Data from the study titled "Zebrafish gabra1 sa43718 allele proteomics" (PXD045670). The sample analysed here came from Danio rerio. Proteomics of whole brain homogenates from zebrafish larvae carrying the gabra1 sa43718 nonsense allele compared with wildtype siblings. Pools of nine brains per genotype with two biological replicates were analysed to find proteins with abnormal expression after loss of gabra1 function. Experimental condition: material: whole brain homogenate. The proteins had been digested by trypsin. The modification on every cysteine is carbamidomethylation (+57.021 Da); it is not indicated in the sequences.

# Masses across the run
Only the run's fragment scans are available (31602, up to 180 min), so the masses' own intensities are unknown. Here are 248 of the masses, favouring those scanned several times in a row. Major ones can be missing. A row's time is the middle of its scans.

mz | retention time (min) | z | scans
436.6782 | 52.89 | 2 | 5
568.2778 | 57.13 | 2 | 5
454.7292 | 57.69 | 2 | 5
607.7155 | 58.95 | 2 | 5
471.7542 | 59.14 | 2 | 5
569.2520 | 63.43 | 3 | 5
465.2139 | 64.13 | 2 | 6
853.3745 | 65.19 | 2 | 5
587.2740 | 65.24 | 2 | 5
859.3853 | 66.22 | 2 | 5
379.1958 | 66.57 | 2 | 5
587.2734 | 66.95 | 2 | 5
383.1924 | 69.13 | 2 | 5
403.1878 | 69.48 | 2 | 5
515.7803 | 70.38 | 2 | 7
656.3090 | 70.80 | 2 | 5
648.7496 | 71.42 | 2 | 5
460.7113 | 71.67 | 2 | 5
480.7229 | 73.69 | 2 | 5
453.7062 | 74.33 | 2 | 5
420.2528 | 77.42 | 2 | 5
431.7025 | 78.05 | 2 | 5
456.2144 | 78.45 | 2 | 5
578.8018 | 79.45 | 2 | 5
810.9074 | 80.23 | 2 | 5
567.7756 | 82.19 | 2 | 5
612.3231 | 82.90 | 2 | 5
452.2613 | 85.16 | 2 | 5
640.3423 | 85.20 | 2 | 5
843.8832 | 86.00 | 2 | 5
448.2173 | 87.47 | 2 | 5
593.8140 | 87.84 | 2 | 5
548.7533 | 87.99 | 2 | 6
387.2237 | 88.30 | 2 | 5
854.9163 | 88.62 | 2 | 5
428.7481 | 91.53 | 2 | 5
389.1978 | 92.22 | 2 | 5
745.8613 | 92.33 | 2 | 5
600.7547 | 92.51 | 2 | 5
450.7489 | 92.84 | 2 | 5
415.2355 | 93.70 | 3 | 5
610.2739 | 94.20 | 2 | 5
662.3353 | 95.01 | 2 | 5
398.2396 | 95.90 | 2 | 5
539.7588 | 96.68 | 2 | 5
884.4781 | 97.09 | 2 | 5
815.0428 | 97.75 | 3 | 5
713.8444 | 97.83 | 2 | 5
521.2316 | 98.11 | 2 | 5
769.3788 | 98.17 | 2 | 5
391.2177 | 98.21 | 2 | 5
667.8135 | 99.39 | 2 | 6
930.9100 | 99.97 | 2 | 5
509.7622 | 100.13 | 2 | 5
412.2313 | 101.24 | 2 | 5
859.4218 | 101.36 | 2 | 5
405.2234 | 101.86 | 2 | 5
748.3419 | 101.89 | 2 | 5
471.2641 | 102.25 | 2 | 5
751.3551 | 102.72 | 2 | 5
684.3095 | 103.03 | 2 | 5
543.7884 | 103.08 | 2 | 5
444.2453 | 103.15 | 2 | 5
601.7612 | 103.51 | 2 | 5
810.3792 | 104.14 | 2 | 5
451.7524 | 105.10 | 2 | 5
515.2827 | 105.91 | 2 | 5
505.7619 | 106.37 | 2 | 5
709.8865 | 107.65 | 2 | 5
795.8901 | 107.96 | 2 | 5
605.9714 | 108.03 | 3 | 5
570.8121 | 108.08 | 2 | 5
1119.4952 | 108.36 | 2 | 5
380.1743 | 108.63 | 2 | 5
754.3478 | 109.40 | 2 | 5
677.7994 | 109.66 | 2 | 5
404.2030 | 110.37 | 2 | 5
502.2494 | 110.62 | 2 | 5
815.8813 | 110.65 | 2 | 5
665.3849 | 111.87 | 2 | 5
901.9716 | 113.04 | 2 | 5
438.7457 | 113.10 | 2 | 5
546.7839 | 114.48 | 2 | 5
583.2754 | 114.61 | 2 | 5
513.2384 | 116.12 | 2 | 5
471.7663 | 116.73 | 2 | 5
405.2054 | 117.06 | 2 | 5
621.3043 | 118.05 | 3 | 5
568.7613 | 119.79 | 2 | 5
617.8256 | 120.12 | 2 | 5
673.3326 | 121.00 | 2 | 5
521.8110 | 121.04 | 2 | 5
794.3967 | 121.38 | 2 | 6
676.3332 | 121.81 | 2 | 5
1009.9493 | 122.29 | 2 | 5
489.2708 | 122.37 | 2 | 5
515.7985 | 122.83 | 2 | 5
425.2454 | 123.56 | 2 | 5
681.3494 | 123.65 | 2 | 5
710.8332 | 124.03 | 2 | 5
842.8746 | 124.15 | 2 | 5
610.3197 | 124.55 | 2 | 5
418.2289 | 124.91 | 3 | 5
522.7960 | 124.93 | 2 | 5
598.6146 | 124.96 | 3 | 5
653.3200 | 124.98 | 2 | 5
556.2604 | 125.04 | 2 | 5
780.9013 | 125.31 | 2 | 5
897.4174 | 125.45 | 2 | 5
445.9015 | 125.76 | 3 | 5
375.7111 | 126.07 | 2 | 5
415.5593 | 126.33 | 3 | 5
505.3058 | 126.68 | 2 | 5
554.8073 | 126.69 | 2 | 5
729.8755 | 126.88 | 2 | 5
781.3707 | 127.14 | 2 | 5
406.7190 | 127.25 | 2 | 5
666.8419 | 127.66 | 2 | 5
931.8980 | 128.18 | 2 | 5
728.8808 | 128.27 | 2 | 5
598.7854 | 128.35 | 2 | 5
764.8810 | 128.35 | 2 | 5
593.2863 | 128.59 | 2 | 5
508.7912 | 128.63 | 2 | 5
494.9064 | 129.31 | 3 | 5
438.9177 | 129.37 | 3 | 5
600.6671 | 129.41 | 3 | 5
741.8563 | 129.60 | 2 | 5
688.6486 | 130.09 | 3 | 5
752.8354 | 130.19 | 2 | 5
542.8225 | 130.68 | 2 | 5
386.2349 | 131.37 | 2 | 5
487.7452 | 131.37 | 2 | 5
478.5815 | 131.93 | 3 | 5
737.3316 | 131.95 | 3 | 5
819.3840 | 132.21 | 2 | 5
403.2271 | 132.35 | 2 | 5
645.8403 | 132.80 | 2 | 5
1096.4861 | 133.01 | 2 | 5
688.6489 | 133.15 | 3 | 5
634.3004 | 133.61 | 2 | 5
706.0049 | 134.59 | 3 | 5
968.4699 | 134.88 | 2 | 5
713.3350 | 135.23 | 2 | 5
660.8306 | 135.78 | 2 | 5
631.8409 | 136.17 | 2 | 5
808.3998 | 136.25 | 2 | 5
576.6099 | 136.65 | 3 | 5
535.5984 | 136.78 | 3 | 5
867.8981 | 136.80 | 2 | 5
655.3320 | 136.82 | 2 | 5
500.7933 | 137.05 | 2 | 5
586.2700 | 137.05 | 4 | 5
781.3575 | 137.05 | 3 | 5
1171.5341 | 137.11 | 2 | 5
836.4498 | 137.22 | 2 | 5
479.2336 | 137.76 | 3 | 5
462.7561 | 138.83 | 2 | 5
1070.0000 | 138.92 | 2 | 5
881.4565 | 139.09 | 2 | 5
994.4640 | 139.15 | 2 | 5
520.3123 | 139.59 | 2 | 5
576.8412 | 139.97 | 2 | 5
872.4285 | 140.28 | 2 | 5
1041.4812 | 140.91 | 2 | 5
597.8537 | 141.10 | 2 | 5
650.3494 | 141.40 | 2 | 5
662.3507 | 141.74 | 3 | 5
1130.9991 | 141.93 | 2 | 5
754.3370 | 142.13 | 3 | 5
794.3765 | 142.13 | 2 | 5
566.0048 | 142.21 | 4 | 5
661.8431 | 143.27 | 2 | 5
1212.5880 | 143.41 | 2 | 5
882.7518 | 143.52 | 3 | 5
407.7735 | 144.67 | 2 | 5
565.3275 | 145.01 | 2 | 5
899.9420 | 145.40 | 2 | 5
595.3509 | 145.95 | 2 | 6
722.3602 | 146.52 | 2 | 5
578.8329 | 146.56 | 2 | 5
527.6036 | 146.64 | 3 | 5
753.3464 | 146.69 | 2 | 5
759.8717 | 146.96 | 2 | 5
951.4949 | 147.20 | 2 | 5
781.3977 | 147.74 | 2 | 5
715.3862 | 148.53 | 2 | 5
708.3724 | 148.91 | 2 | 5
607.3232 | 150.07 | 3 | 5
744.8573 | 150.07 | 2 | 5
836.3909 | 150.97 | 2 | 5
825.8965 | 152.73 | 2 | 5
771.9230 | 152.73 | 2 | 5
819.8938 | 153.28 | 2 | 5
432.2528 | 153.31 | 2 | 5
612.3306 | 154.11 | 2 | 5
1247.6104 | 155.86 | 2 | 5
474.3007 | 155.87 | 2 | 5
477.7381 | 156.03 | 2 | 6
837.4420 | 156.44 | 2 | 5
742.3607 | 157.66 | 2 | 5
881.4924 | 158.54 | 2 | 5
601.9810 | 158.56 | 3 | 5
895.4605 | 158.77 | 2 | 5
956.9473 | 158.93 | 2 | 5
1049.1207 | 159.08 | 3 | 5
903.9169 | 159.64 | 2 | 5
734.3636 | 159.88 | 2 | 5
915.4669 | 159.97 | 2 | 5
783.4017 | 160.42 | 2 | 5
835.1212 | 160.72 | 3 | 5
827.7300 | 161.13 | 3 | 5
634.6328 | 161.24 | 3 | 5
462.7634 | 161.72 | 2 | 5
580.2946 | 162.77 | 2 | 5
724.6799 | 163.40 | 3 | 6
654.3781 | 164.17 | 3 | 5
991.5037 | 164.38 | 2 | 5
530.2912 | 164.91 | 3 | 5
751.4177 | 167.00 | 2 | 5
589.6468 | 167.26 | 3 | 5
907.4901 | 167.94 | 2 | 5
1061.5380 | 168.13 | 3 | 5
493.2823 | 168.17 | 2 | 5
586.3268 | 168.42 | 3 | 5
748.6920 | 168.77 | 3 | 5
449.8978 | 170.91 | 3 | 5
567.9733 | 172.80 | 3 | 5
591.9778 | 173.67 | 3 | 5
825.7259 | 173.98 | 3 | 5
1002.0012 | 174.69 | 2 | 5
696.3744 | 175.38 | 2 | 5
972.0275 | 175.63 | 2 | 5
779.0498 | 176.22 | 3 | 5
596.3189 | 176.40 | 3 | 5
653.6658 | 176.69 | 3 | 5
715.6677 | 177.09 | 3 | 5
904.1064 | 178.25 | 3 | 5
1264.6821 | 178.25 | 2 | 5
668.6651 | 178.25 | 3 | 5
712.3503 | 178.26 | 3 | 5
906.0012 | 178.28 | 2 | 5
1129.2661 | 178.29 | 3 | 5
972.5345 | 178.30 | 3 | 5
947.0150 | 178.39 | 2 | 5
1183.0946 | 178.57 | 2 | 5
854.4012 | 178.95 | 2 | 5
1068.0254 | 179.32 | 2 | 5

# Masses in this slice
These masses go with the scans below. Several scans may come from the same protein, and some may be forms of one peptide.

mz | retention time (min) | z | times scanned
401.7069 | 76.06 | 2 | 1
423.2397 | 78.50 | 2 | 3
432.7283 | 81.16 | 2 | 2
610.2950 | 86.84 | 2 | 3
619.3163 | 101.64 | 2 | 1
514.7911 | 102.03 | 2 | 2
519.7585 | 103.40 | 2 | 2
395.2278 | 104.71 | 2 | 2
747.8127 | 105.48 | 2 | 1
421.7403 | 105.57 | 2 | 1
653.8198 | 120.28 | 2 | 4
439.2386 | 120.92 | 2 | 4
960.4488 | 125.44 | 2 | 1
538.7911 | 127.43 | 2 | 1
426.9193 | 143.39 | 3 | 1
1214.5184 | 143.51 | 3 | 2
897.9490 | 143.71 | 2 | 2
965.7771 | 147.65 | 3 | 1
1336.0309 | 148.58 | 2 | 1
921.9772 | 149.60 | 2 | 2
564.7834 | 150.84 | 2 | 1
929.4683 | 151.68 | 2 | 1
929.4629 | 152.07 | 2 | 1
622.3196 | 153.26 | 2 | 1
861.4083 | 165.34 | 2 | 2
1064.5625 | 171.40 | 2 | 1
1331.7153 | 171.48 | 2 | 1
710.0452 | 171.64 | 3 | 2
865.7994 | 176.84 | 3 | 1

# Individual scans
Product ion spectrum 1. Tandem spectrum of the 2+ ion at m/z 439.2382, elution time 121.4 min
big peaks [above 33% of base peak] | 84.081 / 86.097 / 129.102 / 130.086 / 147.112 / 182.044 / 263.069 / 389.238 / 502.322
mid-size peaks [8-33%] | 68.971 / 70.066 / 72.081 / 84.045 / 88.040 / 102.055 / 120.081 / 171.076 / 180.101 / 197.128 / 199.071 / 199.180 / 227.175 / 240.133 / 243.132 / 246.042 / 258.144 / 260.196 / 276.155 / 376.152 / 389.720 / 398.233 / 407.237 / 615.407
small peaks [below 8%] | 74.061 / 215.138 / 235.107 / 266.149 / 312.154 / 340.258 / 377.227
Peak assignments:
147.11	y1
276.16	y2
389.24	y3
502.32	y4
615.41	y5
263.07	b2
376.15	b3
129.10	y1-H2O
130.09	y1-NH3
258.14	y2-H2O
199.07	b2-CH4SO
312.15	b3-CH4SO
88.04	a1
407.24	p-CH4SO++
199.18	int IL-CO
215.14	int LE-CO
227.18	int IL
243.13	int LE
340.26	int ILL
84.05	E-H2O immonium
84.08	K-NH3 immonium
86.10	L/I immonium
102.06	E immonium
Candidates: {"DM[Oxidation]ILLEK": 0.90}
From: Septin (septin2, F1QQN9)

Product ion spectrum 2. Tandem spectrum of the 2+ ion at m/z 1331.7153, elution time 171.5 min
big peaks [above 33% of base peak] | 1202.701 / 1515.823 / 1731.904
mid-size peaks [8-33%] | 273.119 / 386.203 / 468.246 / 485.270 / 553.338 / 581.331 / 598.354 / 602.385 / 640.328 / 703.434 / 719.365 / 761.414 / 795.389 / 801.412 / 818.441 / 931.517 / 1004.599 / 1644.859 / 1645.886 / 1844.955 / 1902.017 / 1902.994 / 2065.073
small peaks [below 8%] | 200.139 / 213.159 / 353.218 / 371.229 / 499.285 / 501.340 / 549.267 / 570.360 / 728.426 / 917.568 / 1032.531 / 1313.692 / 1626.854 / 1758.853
Peak assignments:
501.34	y4
602.39	y5
703.43	y6
917.57	y8
1004.60	y9
1202.70	y11
1515.82	y14
1644.86	y15
1731.90	y16
1844.96	y17
1902.02	y18
2065.07	y19
213.16	b2
371.23	b4
485.27	b5
598.35	b6
761.41	b7
818.44	b8
931.52	b9
1626.85	y15-H2O
353.22	b4-H2O
468.25	b5-NH3
581.33	b6-NH3
801.41	b8-NH3
1313.69	b13-H2O
570.36	a6
273.12	int SAN
386.20	int LSAN
Candidates: {"VLSANIYGISEPSEPTSTITTLQLK": 0.99}
From: Myomesin-2 isoform X1 (myom2b, A0AC58H3X5)

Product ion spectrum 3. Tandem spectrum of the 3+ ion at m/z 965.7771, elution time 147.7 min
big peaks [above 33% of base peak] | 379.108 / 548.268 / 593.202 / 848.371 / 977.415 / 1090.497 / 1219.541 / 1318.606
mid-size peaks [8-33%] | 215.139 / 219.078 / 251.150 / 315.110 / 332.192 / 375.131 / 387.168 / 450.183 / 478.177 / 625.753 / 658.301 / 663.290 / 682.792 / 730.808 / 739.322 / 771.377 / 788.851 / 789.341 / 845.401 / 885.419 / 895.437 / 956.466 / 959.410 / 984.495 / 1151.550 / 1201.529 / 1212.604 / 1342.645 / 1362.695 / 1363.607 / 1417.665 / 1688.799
Peak assignments:
332.19	y3
548.27	y5
663.29	y6
848.37	y8
977.42	y9
1090.50	y10
1219.54	y11
1318.61	y12
1417.67	y13
1151.55	y21++
219.08	b2
379.11	b3
478.18	b4
593.20	b5
625.75	b11++
739.32	b13++
788.85	b14++
387.17	y7-H2O++
959.41	y9-H2O
1201.53	y11-H2O
315.11	b3-CH4SO
730.81	b13-NH3++
450.18	a4
375.13	int CVD
658.30	int PSTKDE
Candidates: {"M[Oxidation]ACVDPSTKDELNVVEIEGQDSEGQK as its M+1 isotope": 0.90}

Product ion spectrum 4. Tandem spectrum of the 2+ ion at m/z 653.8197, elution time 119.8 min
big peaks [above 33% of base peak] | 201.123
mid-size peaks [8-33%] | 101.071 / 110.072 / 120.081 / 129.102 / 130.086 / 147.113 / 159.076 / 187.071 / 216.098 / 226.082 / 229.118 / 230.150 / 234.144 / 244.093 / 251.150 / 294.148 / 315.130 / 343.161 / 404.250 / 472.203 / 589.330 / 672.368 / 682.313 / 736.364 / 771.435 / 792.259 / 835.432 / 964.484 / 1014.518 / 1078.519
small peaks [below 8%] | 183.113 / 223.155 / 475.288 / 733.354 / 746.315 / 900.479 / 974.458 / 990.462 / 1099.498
Peak assignments:
147.11	y1
234.14	y2
404.25	y4
475.29	y5
589.33	y6
736.36	y7
835.43	y8
964.48	y9
1078.52	y10
229.12	b2
343.16	b3
472.20	b4
129.10	y1-H2O
130.09	y1-NH3
672.37	y7-CH4SO
771.44	y8-CH4SO
900.48	y9-CH4SO
1014.52	y10-CH4SO
201.12	a2
216.10	int NE-CO
226.08	int NE-H2O
244.09	int NE
Candidates: {"DINEVM[Oxidation]NAGLSK": 0.99}
From: Large ribosomal subunit protein P2 (rplp2a, Q6PBJ9)

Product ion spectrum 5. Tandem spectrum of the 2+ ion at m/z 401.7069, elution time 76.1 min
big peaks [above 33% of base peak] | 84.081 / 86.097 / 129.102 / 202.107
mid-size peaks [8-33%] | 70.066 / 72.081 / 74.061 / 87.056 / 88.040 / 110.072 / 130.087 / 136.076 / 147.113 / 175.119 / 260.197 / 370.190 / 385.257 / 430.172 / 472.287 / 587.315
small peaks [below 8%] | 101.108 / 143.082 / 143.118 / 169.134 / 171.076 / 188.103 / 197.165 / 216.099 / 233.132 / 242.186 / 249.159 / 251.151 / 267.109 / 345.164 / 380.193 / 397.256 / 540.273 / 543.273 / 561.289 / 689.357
Peak assignments:
175.12	y1
472.29	y4
587.32	y5
216.10	b2
188.10	a2
70.07	P immonium
86.10	L/I immonium
88.04	D immonium
Candidates: {"QSDPSIR": 0.95}
From: Probable ribonuclease ZC3H12B isoform X1 (zc3h12b, A0A8M9Q424)

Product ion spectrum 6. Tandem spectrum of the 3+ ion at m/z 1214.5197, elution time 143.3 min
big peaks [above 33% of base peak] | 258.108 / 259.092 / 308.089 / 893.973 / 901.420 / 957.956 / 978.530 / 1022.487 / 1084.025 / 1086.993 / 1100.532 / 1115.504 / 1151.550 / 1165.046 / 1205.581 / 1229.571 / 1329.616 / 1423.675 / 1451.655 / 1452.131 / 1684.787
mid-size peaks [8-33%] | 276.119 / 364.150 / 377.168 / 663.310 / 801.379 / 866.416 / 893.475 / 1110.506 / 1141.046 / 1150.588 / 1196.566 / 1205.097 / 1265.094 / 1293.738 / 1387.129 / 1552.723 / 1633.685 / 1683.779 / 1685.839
Peak assignments:
276.12	y2
377.17	y3
364.15	b3
801.38	b13++
901.42	b15++
957.96	b16++
1022.49	b17++
1086.99	b18++
1115.50	b19++
1165.05	b20++
1229.57	b21++
1265.09	b22++
1329.62	b23++
1387.13	b24++
1451.66	b25++
258.11	y2-H2O
259.09	y2-NH3
Candidates: {"AYEKPPERKEEEDEALEEGVEAEDESM[Oxidation]ETQE": 0.99}
From: Interleukin enhancer-binding factor 2 homolog (ilf2, Q6NZ06)

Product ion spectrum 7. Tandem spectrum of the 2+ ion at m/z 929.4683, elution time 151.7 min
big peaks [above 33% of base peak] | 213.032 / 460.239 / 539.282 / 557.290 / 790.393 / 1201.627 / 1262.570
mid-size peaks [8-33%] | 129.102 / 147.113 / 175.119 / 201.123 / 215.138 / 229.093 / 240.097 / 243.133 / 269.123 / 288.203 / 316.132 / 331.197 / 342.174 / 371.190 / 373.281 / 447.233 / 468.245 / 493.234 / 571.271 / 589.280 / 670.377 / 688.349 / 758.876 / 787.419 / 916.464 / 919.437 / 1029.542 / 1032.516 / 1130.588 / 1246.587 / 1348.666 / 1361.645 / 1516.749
Peak assignments:
147.11	y1
460.24	y4
589.28	y5
688.35	y6
787.42	y7
916.46	y8
1029.54	y9
1130.59	y10
1201.63	y11
1348.67	y12
1516.75	y14
758.88	y14++
342.17	b4
129.10	y1-H2O
571.27	y5-H2O
557.29	y10-NH3++
493.23	b6-NH3
215.14	int TL
229.09	int GGN
269.12	int GNP
316.13	int PAM[Oxidation]
Candidates: {"IGGNPAM[Oxidation]ATLEVVEPTDK": 0.99}
From: Myomesin-2 isoform X1 (myom2b, A0AC58H3X5)
Probably mixed in: LEQQVDDLEGSLEQEK [z=2] - b2 243.13, b3 371.19, y7 790.39, y8 919.44, y9 1032.52, y11 1262.57, y12 1361.65

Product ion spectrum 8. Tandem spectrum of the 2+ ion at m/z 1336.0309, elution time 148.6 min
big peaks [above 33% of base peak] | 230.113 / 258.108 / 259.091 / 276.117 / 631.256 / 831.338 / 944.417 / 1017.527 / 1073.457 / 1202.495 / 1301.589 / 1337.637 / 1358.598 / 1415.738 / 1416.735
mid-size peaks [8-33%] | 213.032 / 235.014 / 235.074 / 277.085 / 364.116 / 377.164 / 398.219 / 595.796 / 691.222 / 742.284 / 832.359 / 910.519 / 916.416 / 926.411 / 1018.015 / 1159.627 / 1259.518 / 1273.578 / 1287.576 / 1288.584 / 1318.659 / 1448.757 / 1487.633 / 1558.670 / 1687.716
Peak assignments:
276.12	y2
377.16	y3
631.26	b5
831.34	b7
944.42	b8
1073.46	b9
1202.50	b10
1259.52	b11
1358.60	b12
1487.63	b13
1558.67	b14
1687.72	b15
258.11	y2-H2O
259.09	y2-NH3
742.28	b6-H2O
926.41	b8-H2O
916.42	a8
230.11	int TQ
235.07	int SM[Oxidation]
277.09	int M[Oxidation]E
364.12	int ESM[Oxidation]
Candidates: {"KEEEDEALEEGVEAEDESM[Oxidation]ETQE": 0.99}
From: Interleukin enhancer-binding factor 2 homolog (ilf2, Q6NZ06)

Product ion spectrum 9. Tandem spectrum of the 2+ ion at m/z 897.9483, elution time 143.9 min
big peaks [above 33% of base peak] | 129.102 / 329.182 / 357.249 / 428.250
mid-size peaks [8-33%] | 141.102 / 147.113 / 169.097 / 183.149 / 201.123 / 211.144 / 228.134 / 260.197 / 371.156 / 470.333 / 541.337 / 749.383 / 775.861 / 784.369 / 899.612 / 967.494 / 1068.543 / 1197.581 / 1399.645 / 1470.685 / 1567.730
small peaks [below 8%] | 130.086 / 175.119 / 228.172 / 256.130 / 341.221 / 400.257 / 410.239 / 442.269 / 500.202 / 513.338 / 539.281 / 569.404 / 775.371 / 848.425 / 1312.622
Peak assignments:
147.11	y1
260.20	y2
749.38	y6
967.49	y8
1068.54	y9
1197.58	y10
1312.62	y11
1399.65	y12
1470.69	y13
1567.73	y14
784.37	y14++
848.43	y15++
228.17	b2
129.10	y1-H2O
130.09	y1-NH3
775.37	y14-H2O++
775.86	y14-NH3++
211.14	b2-NH3
256.13	int PAS
371.16	int PASD
500.20	int PASDE
Candidates: {"VKPASDETAFSECLLK": 0.99}
From: Interleukin enhancer-binding factor 2 homolog (ilf2, Q6NZ06)

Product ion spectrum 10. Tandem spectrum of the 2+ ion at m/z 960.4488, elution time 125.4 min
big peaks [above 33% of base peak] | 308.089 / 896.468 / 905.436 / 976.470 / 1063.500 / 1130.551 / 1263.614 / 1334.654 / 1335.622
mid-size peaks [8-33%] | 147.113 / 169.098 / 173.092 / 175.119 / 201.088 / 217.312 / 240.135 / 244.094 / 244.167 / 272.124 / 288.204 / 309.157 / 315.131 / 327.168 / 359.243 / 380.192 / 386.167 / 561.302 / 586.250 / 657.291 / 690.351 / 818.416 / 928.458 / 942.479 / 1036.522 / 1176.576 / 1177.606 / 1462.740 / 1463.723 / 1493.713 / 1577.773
Peak assignments:
175.12	y1
359.24	y3
561.30	y5
690.35	y6
818.42	y7
905.44	y8
976.47	y9
1063.50	y10
1176.58	y11
1263.61	y12
1334.65	y13
1462.74	y14
201.09	b2
272.12	b3
586.25	b6
657.29	b7
173.09	a2
244.09	int DQ
315.13	int ADQ
386.17	int AADQ
Candidates: {"AEAADQASLSASQESDLAR": 0.99}
From: Junctophilin (jph1b, Q1ECU7)

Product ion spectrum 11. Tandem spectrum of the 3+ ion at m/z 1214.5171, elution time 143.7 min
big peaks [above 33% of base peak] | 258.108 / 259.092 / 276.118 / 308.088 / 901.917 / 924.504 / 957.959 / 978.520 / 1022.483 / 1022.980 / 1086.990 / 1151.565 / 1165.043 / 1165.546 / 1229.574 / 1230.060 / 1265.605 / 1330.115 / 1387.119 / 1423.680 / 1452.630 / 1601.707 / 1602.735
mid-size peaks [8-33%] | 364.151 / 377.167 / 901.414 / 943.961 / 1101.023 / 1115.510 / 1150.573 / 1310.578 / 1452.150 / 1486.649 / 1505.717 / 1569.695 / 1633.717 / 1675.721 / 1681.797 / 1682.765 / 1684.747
The same precursor as scan 6 and at about the same time. Shared peaks include scan 6's b17++, b18++, b19++, b20++, b21++, b24++, y2 and y3.
Peak assignments:
276.12	y2
377.17	y3
364.15	b3
901.41	b15++
957.96	b16++
1022.48	b17++
1086.99	b18++
1115.51	b19++
1165.04	b20++
1229.57	b21++
1387.12	b24++
258.11	y2-H2O
259.09	y2-NH3
1486.65	b26-NH3++
901.92	b15++ isotope
1022.98	b17++ isotope
1165.55	b20++ isotope
Candidates: {"AYEKPPERKEEEDEALEEGVEAEDESM[Oxidation]ETQE": 0.90}
From: Interleukin enhancer-binding factor 2 homolog (ilf2, Q6NZ06)

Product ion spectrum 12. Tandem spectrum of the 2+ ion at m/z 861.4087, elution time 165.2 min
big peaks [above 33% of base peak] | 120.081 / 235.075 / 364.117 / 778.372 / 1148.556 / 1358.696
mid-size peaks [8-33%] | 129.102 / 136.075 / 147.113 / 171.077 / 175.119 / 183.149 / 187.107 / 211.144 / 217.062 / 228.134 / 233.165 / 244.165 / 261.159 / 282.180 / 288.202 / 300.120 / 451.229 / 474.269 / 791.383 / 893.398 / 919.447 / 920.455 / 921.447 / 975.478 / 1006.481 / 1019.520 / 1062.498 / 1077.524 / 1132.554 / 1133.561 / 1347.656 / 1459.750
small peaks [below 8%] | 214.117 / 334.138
Peak assignments:
175.12	y1
451.23	y3
778.37	y6
893.40	y7
1006.48	y8
1077.52	y9
1148.56	y10
1358.70	y12
235.08	b2
364.12	b3
171.08	b2-CH4SO
217.06	b2-H2O
300.12	b3-CH4SO
183.15	int PI-CO
211.14	int PI
282.18	int PIA
120.08	F immonium
Candidates: {"M[Oxidation]SEPIAALDPTEFER": 0.99}
From: Myomesin-2 isoform X1 (myom2b, A0AC58H3X5)

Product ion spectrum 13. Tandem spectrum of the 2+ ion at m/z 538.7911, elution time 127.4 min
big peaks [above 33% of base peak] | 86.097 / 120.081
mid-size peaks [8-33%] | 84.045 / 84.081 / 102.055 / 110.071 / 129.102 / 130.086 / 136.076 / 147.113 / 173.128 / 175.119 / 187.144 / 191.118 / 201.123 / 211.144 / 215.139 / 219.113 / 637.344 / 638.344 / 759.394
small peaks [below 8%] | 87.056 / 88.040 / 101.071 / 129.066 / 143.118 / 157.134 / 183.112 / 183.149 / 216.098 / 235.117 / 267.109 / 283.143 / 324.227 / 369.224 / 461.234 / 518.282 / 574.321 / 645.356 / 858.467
Peak assignments:
147.11	y1
461.23	y4
574.32	y5
645.36	y6
759.39	y7
858.47	y8
219.11	b2
129.10	y1-H2O
130.09	y1-NH3
201.12	y2-NH3
191.12	a2
84.05	Q-NH3 immonium
84.08	K-NH3 immonium
86.10	L/I immonium
87.06	N immonium
88.04	D immonium
101.07	Q immonium
120.08	F immonium
Candidates: {"AFVNALDQAK": 0.99}
From: 5,6-dihydroxyindole-2-carboxylic acid oxidase (tyrp1b, Q6DGE4)

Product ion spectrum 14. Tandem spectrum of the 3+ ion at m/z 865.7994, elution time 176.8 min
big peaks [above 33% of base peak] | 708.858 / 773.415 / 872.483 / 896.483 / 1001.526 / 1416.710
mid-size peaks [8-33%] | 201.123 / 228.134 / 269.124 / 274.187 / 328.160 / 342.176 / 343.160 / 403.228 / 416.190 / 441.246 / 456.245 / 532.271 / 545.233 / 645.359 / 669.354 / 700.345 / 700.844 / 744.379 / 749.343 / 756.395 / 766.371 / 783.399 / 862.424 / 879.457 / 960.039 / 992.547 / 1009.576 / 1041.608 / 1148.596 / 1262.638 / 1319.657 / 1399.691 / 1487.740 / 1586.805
Peak assignments:
274.19	y2
403.23	y3
532.27	y4
645.36	y5
773.42	y6
872.48	y7
1001.53	y8
1148.60	y9
1262.64	y10
1319.66	y11
1416.71	y12
708.86	y12++
1487.74	y13
744.38	y13++
1586.81	y14
228.13	b2
342.18	b3
441.25	b4
669.35	b6
783.40	b7
896.48	b8
1009.58	b9
756.40	y6-NH3
1399.69	y12-NH3
700.35	y12-NH3++
766.37	b7-NH3
879.46	b8-NH3
992.55	b9-NH3
269.12	int PGN
328.16	int NNV
343.16	int IDN
416.19	int PGNF
456.25	int IDNL
545.23	int PGNFE
700.84	y12-NH3++ isotope
Candidates: {"INNVIDNLIVAPGNFEVQIEEVR": 0.99}
From: Interleukin enhancer-binding factor 2 homolog (ilf2, Q6NZ06)

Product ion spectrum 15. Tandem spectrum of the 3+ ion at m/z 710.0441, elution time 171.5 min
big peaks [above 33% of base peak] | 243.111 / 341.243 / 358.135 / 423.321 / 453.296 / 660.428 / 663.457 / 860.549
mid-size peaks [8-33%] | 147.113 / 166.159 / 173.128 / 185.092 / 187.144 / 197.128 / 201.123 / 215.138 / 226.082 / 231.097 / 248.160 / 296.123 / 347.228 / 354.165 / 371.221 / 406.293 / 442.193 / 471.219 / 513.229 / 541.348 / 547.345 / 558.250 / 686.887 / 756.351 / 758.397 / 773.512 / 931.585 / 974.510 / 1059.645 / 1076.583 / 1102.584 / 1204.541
Peak assignments:
147.11	y1
248.16	y2
347.23	y3
547.35	y5
660.43	y6
773.51	y7
860.55	y8
931.59	y9
1059.65	y10
686.89	y13++
243.11	b2
358.14	b3
471.22	b4
558.25	b5
756.35	b7
226.08	b2-NH3
442.19	int PSEQ
513.23	int PSEQA
Candidates: {"NQDLSPTPSEQASILSLVTK": 0.99}
From: Interleukin enhancer-binding factor 2 homolog (ilf2, Q6NZ06)

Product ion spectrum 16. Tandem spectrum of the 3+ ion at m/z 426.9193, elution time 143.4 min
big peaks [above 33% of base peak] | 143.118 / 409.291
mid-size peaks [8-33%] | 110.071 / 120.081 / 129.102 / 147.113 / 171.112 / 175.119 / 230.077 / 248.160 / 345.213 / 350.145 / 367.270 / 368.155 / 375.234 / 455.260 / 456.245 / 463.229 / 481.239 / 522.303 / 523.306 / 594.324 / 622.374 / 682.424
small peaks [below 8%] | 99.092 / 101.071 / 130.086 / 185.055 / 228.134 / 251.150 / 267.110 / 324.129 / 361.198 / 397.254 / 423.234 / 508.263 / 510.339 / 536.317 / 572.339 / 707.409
Peak assignments:
147.11	y1
248.16	y2
345.21	y3
572.34	y5
267.11	b2
368.16	b3
481.24	b4
594.32	b5
707.41	b6
129.10	y1-H2O
130.09	y1-NH3
455.26	y4-H2O
456.25	y4-NH3
228.13	y4-H2O++
350.15	b3-H2O
463.23	b4-H2O
101.07	Q immonium
110.07	H immonium
Candidates: {"[Acetyl]-SHTILLVQPTK": 0.99}
From: Enhancer of rudimentary homolog (erh, Q98874)

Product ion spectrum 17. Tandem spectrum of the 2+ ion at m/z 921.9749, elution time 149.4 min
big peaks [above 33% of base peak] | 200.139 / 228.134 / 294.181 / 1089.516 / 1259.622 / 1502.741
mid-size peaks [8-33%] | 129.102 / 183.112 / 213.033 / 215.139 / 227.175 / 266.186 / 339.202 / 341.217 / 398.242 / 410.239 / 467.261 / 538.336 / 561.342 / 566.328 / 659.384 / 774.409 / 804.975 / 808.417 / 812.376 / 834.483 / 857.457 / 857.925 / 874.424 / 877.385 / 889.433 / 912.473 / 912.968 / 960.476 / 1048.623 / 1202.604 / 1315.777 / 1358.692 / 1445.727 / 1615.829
Peak assignments:
659.38	y5
774.41	y6
889.43	y7
960.48	y8
1089.52	y9
1202.60	y10
1259.62	y11
1358.69	y12
1445.73	y13
1502.74	y14
1615.83	y15
808.42	y15++
228.13	b2
341.22	b3
398.24	b4
129.10	y1-H2O
467.26	b5-H2O
566.33	b6-H2O
200.14	a2
912.97	p-H2O++
227.18	int IL
Candidates: {"NILGSVGIEADDERLNK": 0.90}
From: Large ribosomal subunit protein P2 (rplp2a, Q6PBJ9)

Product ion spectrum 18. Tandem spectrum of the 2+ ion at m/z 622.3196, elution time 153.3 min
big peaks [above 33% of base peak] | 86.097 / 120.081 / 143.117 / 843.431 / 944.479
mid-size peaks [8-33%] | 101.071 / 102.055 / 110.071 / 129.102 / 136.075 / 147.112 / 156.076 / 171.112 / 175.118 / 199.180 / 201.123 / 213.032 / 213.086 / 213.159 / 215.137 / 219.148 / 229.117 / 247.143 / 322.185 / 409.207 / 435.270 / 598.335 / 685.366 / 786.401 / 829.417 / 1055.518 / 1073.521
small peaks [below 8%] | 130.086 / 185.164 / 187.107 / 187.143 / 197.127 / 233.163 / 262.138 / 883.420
Peak assignments:
175.12	y1
322.19	y2
435.27	y3
598.34	y4
685.37	y5
843.43	y7
944.48	y8
1073.52	y9
171.11	b2
1055.52	y9-H2O
143.12	a2
86.10	L/I immonium
102.06	E immonium
120.08	F immonium
136.08	Y immonium
Candidates: {"GLETGTSYLFR": 0.99}
From: Myomesin-2 isoform X1 (myom2b, A0AC58H3X5)

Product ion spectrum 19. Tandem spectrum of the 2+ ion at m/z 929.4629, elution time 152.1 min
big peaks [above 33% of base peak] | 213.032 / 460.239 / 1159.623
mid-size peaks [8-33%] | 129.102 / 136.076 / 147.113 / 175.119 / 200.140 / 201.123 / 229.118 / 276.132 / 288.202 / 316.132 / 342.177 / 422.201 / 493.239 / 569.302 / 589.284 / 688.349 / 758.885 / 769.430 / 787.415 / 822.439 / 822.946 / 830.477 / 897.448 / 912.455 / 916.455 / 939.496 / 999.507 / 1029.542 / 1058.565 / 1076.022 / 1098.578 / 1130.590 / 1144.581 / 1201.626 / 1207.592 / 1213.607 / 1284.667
Same precursor as scan 7 and at about the same time. Shared peaks include that scan's y5, y6, y7, y8, y9, y10, y11 and y14++.
Peak assignments:
147.11	y1
460.24	y4
589.28	y5
688.35	y6
787.42	y7
916.46	y8
1029.54	y9
1130.59	y10
1201.63	y11
758.89	y14++
342.18	b4
129.10	y1-H2O
1284.67	y12-CH4SO
422.20	b5-NH3
493.24	b6-NH3
200.14	a3
201.12	int EV-CO
229.12	int EV
316.13	int PAM[Oxidation]
Candidates: {"IGGNPAM[Oxidation]ATLEVVEPTDK": 0.99}
From: Myomesin-2 isoform X1 (myom2b, A0AC58H3X5)

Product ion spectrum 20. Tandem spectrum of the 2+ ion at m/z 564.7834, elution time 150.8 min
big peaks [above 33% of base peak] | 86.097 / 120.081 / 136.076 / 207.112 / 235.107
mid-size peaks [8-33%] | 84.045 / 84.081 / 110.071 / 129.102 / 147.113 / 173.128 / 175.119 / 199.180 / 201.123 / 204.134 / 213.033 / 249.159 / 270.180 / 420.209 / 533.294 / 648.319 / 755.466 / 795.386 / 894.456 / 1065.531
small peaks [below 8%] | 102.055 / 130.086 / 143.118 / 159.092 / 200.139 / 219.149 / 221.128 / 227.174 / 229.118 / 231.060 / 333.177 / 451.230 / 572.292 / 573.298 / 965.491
Peak assignments:
147.11	y1
204.13	y2
333.18	y3
420.21	y4
533.29	y5
648.32	y6
795.39	y7
894.46	y8
965.49	y9
235.11	b2
129.10	y1-H2O
130.09	y1-NH3
207.11	a2
173.13	int LS-CO
201.12	int LS
229.12	int DL
84.05	E-H2O immonium
84.08	K-NH3 immonium
86.10	L/I immonium
102.06	E immonium
120.08	F immonium
136.08	Y immonium
Candidates: {"YAVFDLSEGK": 0.99}
From: Myomesin-2 isoform X1 (myom2b, A0AC58H3X5)

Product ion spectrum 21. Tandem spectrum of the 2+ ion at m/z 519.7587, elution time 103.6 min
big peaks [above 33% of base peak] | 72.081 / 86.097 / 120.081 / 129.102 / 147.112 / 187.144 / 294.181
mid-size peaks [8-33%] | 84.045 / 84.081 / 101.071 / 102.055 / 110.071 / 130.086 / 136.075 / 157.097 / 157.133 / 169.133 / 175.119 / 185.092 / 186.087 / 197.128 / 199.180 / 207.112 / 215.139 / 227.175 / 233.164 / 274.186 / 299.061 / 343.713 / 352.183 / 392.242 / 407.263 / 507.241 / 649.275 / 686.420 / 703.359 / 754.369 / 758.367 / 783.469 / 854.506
Peak assignments:
147.11	y1
507.24	y5
703.36	y7
352.18	y7++
129.10	y1-H2O
130.09	y1-NH3
72.08	V immonium
84.08	K-NH3 immonium
120.08	F immonium
Candidates: {"STFPVDGSTK": 0.90}
From: Uncharacterized protein si:dkey-9l20.3 (si:dkey-9l20.3, A0AC58INL4)

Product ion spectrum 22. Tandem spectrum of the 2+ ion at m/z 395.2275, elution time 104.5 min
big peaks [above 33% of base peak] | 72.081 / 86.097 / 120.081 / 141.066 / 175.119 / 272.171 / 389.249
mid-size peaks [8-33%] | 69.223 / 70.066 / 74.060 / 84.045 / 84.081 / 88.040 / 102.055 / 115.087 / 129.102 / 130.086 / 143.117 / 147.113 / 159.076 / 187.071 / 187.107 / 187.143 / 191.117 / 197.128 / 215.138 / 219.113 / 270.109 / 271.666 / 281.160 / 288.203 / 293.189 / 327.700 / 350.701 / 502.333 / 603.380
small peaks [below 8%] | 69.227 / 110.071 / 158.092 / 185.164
Peak assignments:
175.12	y1
288.20	y2
389.25	y3
502.33	y4
603.38	y5
187.07	b2
158.09	y1-NH3
293.19	y5-H2O++
350.70	y6-H2O++
270.11	b3-H2O
159.08	a2
187.14	int TL-CO
197.13	int TL-H2O
215.14	int TL
74.06	T immonium
86.10	L/I immonium
88.04	D immonium
Candidates: {"ADTLTLR": 0.99}
From: Septin (septin2, F1QQN9)

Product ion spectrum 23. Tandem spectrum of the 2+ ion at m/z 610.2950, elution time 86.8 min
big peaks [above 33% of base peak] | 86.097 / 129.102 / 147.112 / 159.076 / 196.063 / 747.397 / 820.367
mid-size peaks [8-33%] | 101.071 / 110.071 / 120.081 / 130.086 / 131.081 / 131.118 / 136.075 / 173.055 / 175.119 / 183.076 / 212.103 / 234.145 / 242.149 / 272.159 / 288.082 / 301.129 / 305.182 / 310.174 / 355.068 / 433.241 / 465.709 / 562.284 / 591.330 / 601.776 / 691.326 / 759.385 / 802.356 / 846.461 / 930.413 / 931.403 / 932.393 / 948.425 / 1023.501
Peak assignments:
147.11	y1
234.15	y2
305.18	y3
433.24	y4
562.28	y5
691.33	y6
820.37	y7
948.43	y8
159.08	b2
272.16	b3
129.10	y1-H2O
130.09	y1-NH3
802.36	y7-H2O
930.41	y8-H2O
931.40	y8-NH3
465.71	y8-H2O++
131.08	a2
601.78	p-NH3++
242.15	int LQ
86.10	L/I immonium
101.07	Q immonium
Candidates: {"SALQEEEQASK": 0.99}
From: Kinesin-like protein (kif2a, A0A8M2BEB6)

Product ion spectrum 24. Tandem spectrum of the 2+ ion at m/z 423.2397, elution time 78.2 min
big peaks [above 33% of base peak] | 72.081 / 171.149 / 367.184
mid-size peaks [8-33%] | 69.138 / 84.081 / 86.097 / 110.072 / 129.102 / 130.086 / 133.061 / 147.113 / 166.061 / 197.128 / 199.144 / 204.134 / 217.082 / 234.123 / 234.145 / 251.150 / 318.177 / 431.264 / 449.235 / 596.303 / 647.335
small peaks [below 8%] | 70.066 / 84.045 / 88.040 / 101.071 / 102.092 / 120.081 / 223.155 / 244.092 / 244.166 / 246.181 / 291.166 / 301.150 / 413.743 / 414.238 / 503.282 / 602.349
Peak assignments:
147.11	y1
204.13	y2
318.18	y3
431.26	y4
647.34	y6
199.14	b2
129.10	y1-H2O
130.09	y1-NH3
301.15	y3-NH3
171.15	a2
414.24	p-H2O++
217.08	int SE
72.08	V immonium
84.05	E-H2O immonium
84.08	K-NH3 immonium
86.10	L/I immonium
Candidates: {"VVSELNGK": 0.99}
From: Large ribosomal subunit protein P2 (rplp2a, Q6PBJ9)

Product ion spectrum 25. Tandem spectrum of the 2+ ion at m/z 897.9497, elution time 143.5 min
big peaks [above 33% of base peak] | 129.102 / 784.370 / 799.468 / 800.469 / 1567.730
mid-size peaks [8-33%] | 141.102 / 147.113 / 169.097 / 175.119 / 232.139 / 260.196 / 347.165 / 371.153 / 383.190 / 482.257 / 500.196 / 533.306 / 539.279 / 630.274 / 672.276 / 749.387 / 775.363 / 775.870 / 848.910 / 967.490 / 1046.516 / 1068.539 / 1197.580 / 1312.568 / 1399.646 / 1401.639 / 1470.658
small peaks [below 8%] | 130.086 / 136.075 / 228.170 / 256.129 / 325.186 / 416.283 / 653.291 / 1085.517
Same precursor as scan 9 and at about the same time. Recurring here: scan 9's y6, y8, y9, y10, y12, y13, y14 and y14++.
Peak assignments:
147.11	y1
260.20	y2
533.31	y4
749.39	y6
967.49	y8
1068.54	y9
1197.58	y10
1399.65	y12
1470.66	y13
1567.73	y14
784.37	y14++
228.17	b2
1046.52	b10
129.10	y1-H2O
130.09	y1-NH3
775.36	y14-H2O++
256.13	int PAS
371.15	int PASD
500.20	int PASDE
775.87	y14-H2O++ isotope
Candidates: {"VKPASDETAFSECLLK": 0.99}
From: Interleukin enhancer-binding factor 2 homolog (ilf2, Q6NZ06)

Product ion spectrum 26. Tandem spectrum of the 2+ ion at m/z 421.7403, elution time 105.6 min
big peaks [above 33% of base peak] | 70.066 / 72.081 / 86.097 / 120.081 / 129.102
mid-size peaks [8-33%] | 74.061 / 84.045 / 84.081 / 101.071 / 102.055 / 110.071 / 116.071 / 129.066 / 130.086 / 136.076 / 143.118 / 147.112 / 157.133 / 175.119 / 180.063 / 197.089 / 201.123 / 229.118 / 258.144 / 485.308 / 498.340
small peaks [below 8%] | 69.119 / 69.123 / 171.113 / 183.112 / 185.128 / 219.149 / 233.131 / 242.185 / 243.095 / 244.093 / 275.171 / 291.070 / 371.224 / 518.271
Peak assignments:
175.12	y1
498.34	y4
129.07	b2
244.09	b3
101.07	a2
70.07	P immonium
74.06	T immonium
86.10	L/I immonium
Candidates: {"AGDTPLLR": 0.65, "AGLDPIQK as its M+1 isotope": 0.10, "anything else": 0.25}
From: Protocadherin-9 isoform X1 (pcdh9, A0A8M3B339), if the peptide is right

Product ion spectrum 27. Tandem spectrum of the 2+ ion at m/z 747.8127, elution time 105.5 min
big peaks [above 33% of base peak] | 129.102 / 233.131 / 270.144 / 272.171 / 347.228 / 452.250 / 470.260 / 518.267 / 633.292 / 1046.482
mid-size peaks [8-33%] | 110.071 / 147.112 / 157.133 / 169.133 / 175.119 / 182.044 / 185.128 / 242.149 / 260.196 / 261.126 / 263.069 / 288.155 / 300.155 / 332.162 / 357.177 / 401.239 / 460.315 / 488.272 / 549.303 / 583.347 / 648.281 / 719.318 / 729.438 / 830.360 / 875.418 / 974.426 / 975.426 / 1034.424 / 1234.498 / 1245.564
Peak assignments:
147.11	y1
648.28	y6
719.32	y7
1034.42	y10
1234.50	y12
261.13	b2
332.16	b3
129.10	y1-H2O
233.13	a2
Candidates: {"M[Oxidation]LAEDAEAGAEDEK": 0.90}
From: Zinc finger CCCH domain-containing protein 4 (zc3h4, E7FGZ9)

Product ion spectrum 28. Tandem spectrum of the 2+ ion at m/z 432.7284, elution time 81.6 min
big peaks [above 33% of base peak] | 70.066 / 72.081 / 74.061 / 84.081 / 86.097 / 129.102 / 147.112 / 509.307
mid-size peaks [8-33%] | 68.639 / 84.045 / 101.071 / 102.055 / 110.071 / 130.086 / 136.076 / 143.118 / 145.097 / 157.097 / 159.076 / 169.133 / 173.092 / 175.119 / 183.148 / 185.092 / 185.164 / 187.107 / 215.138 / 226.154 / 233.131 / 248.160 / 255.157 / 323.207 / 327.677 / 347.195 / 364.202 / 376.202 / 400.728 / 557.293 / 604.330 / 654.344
Peak assignments:
147.11	y1
248.16	y2
604.33	y6
129.10	y1-H2O
130.09	y1-NH3
654.34	b7-CH4SO
233.13	a2
400.73	p-CH4SO++
72.08	V immonium
74.06	T immonium
84.05	E-H2O immonium
84.08	K-NH3 immonium
86.10	L/I immonium
102.06	E immonium
Candidates: {"M[Oxidation]LGEAVTK": 0.90}
From: Prohibitin (phb2b, F1R9C6)

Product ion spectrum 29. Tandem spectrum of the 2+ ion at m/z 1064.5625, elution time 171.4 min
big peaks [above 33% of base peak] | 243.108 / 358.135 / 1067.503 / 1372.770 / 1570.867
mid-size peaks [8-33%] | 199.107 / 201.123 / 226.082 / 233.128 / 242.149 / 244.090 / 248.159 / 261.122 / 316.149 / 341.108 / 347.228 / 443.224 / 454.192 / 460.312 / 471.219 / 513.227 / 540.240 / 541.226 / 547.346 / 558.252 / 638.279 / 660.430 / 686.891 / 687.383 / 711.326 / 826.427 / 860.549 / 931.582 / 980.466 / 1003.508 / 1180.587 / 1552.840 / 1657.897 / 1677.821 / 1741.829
The same neutral mass as scan 15, at another charge and at about the same time. The peaks in common include that scan's b5, y2, y3, y5, y6, y8, y9 and y13++.
Peak assignments:
248.16	y2
347.23	y3
460.31	y4
547.35	y5
660.43	y6
860.55	y8
931.58	y9
1372.77	y13
686.89	y13++
1570.87	y15
1657.90	y16
243.11	b2
358.14	b3
471.22	b4
558.25	b5
1552.84	y15-H2O
226.08	b2-NH3
341.11	b3-NH3
454.19	b4-NH3
540.24	b5-H2O
541.23	b5-NH3
638.28	b6-NH3
443.22	a4
199.11	int PT
201.12	int LS
316.15	int DLS
513.23	int PSEQA
Candidates: {"NQDLSPTPSEQASILSLVTK": 0.99}
From: Interleukin enhancer-binding factor 2 homolog (ilf2, Q6NZ06)

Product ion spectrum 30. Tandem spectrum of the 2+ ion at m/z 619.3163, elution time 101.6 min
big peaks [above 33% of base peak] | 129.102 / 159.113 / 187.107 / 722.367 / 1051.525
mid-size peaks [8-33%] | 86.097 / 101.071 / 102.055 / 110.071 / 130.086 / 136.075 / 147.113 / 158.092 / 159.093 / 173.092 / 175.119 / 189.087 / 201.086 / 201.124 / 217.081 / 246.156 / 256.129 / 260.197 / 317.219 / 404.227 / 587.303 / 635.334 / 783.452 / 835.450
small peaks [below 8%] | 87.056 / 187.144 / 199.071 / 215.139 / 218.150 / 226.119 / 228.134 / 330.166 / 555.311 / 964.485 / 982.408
Peak assignments:
147.11	y1
260.20	y2
635.33	y6
722.37	y7
835.45	y8
964.49	y9
1051.53	y10
187.11	b2
129.10	y1-H2O
130.09	y1-NH3
256.13	b3-H2O
159.11	a2
189.09	int SE-CO
199.07	int SE-H2O
201.12	int LS
217.08	int SE
228.13	int NI
330.17	int SEL
86.10	L/I immonium
87.06	N immonium
102.06	E immonium
Candidates: {"SVSELSSSSNIK": 0.99}
From: Uncharacterized protein si:dkey-9l20.3 (si:dkey-9l20.3, A0AC58INL4)

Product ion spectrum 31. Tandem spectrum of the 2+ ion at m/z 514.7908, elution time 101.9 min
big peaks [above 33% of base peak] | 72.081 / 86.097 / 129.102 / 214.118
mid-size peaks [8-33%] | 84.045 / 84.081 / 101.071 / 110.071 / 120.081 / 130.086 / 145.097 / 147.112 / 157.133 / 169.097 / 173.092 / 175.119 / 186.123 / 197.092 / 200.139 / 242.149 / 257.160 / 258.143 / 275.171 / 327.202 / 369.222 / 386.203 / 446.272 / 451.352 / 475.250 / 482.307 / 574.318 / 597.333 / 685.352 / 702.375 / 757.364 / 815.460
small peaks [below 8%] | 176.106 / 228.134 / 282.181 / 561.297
Peak assignments:
147.11	y1
275.17	y2
475.25	y4
574.32	y5
702.38	y6
815.46	y7
214.12	b2
327.20	b3
129.10	y1-H2O
130.09	y1-NH3
257.16	y2-H2O
258.14	y2-NH3
386.20	y3-H2O
685.35	y6-NH3
197.09	b2-NH3
186.12	a2
200.14	int NL-CO
228.13	int NL
242.15	int LQ
72.08	V immonium
84.05	E-H2O immonium
84.08	K-NH3 immonium
86.10	L/I immonium
101.07	Q immonium
Candidates: {"VNLQVAEQK": 0.99}
From: Small glutamine-rich tetratricopeptide repeat-containing protein alpha isoform X1 (sgta, A0AC58GPI6)

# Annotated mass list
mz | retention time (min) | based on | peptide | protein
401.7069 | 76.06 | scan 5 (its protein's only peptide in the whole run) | QSDPSIR | zc3h12b (rests on one peptide)
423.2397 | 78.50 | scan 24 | VVSELNGK | rplp2a
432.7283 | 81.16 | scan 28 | M[Oxidation]LGEAVTK | phb2b
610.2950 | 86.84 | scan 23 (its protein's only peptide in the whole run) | SALQEEEQASK | kif2a (rests on one peptide)
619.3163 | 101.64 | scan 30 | SVSELSSSSNIK | si:dkey-9l20.3
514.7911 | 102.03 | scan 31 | VNLQVAEQK | sgta
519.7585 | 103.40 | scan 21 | STFPVDGSTK | si:dkey-9l20.3
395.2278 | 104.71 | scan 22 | ADTLTLR | septin2
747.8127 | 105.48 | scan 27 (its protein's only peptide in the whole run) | M[Oxidation]LAEDAEAGAEDEK | zc3h4 (rests on one peptide)
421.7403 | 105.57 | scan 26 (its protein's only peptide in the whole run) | AGDTPLLR (uncertain) | pcdh9, if the peptide is right (rests on one peptide)
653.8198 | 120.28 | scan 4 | DINEVM[Oxidation]NAGLSK | rplp2a
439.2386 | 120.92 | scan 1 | DM[Oxidation]ILLEK | septin2
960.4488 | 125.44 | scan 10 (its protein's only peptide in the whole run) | AEAADQASLSASQESDLAR | jph1b (rests on one peptide)
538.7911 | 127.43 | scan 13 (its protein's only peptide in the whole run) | AFVNALDQAK | tyrp1b (rests on one peptide)
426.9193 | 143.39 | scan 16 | [Acetyl]-SHTILLVQPTK | erh
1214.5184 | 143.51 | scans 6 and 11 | AYEKPPERKEEEDEALEEGVEAEDESM[Oxidation]ETQE | ilf2
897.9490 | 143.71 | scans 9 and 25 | VKPASDETAFSECLLK | ilf2
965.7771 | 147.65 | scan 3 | M[Oxidation]ACVDPSTKDELNVVEIEGQDSEGQK as its M+1 isotope | -
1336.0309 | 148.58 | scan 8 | KEEEDEALEEGVEAEDESM[Oxidation]ETQE | ilf2
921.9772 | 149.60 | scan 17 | NILGSVGIEADDERLNK | rplp2a
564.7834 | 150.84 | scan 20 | YAVFDLSEGK | myom2b
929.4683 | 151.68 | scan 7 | IGGNPAM[Oxidation]ATLEVVEPTDK | myom2b
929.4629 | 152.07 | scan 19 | IGGNPAM[Oxidation]ATLEVVEPTDK | myom2b
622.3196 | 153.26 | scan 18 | GLETGTSYLFR | myom2b
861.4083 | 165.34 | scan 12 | M[Oxidation]SEPIAALDPTEFER | myom2b
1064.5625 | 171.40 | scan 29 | NQDLSPTPSEQASILSLVTK | ilf2
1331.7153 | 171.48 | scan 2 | VLSANIYGISEPSEPTSTITTLQLK | myom2b
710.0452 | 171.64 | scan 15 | NQDLSPTPSEQASILSLVTK | ilf2
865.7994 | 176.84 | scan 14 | INNVIDNLIVAPGNFEVQIEEVR | ilf2

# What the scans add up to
- Scans 1 and 22: 2 peptides of Septin (septin2, F1QQN9). These scans cover residues 188-194 and 337-343 of its 369 residues.
- Scans 2, 7, 12, 18, 19 and 20: 5 peptides of Myomesin-2 isoform X1 (myom2b, A0AC58H3X5). These scans cover residues 428-442, 527-536, 542-566, 833-843 and 1239-1256 of its 1465 residues.
- Scans 4, 17 and 24: 3 peptides of Large ribosomal subunit protein P2 (rplp2a, Q6PBJ9). These scans cover residues 25-61 of its 115 residues.
- Scans 6, 8, 9, 11, 14, 15, 25 and 29: 5 peptides of Interleukin enhancer-binding factor 2 homolog (ilf2, Q6NZ06). These scans cover residues 44-59, 61-103 and 357-387 of its 387 residues.
- Scans 21 and 30: 2 peptides of Uncharacterized protein si:dkey-9l20.3 (si:dkey-9l20.3, A0AC58INL4). These scans cover residues 139-150 and 362-371 of its 2333 residues.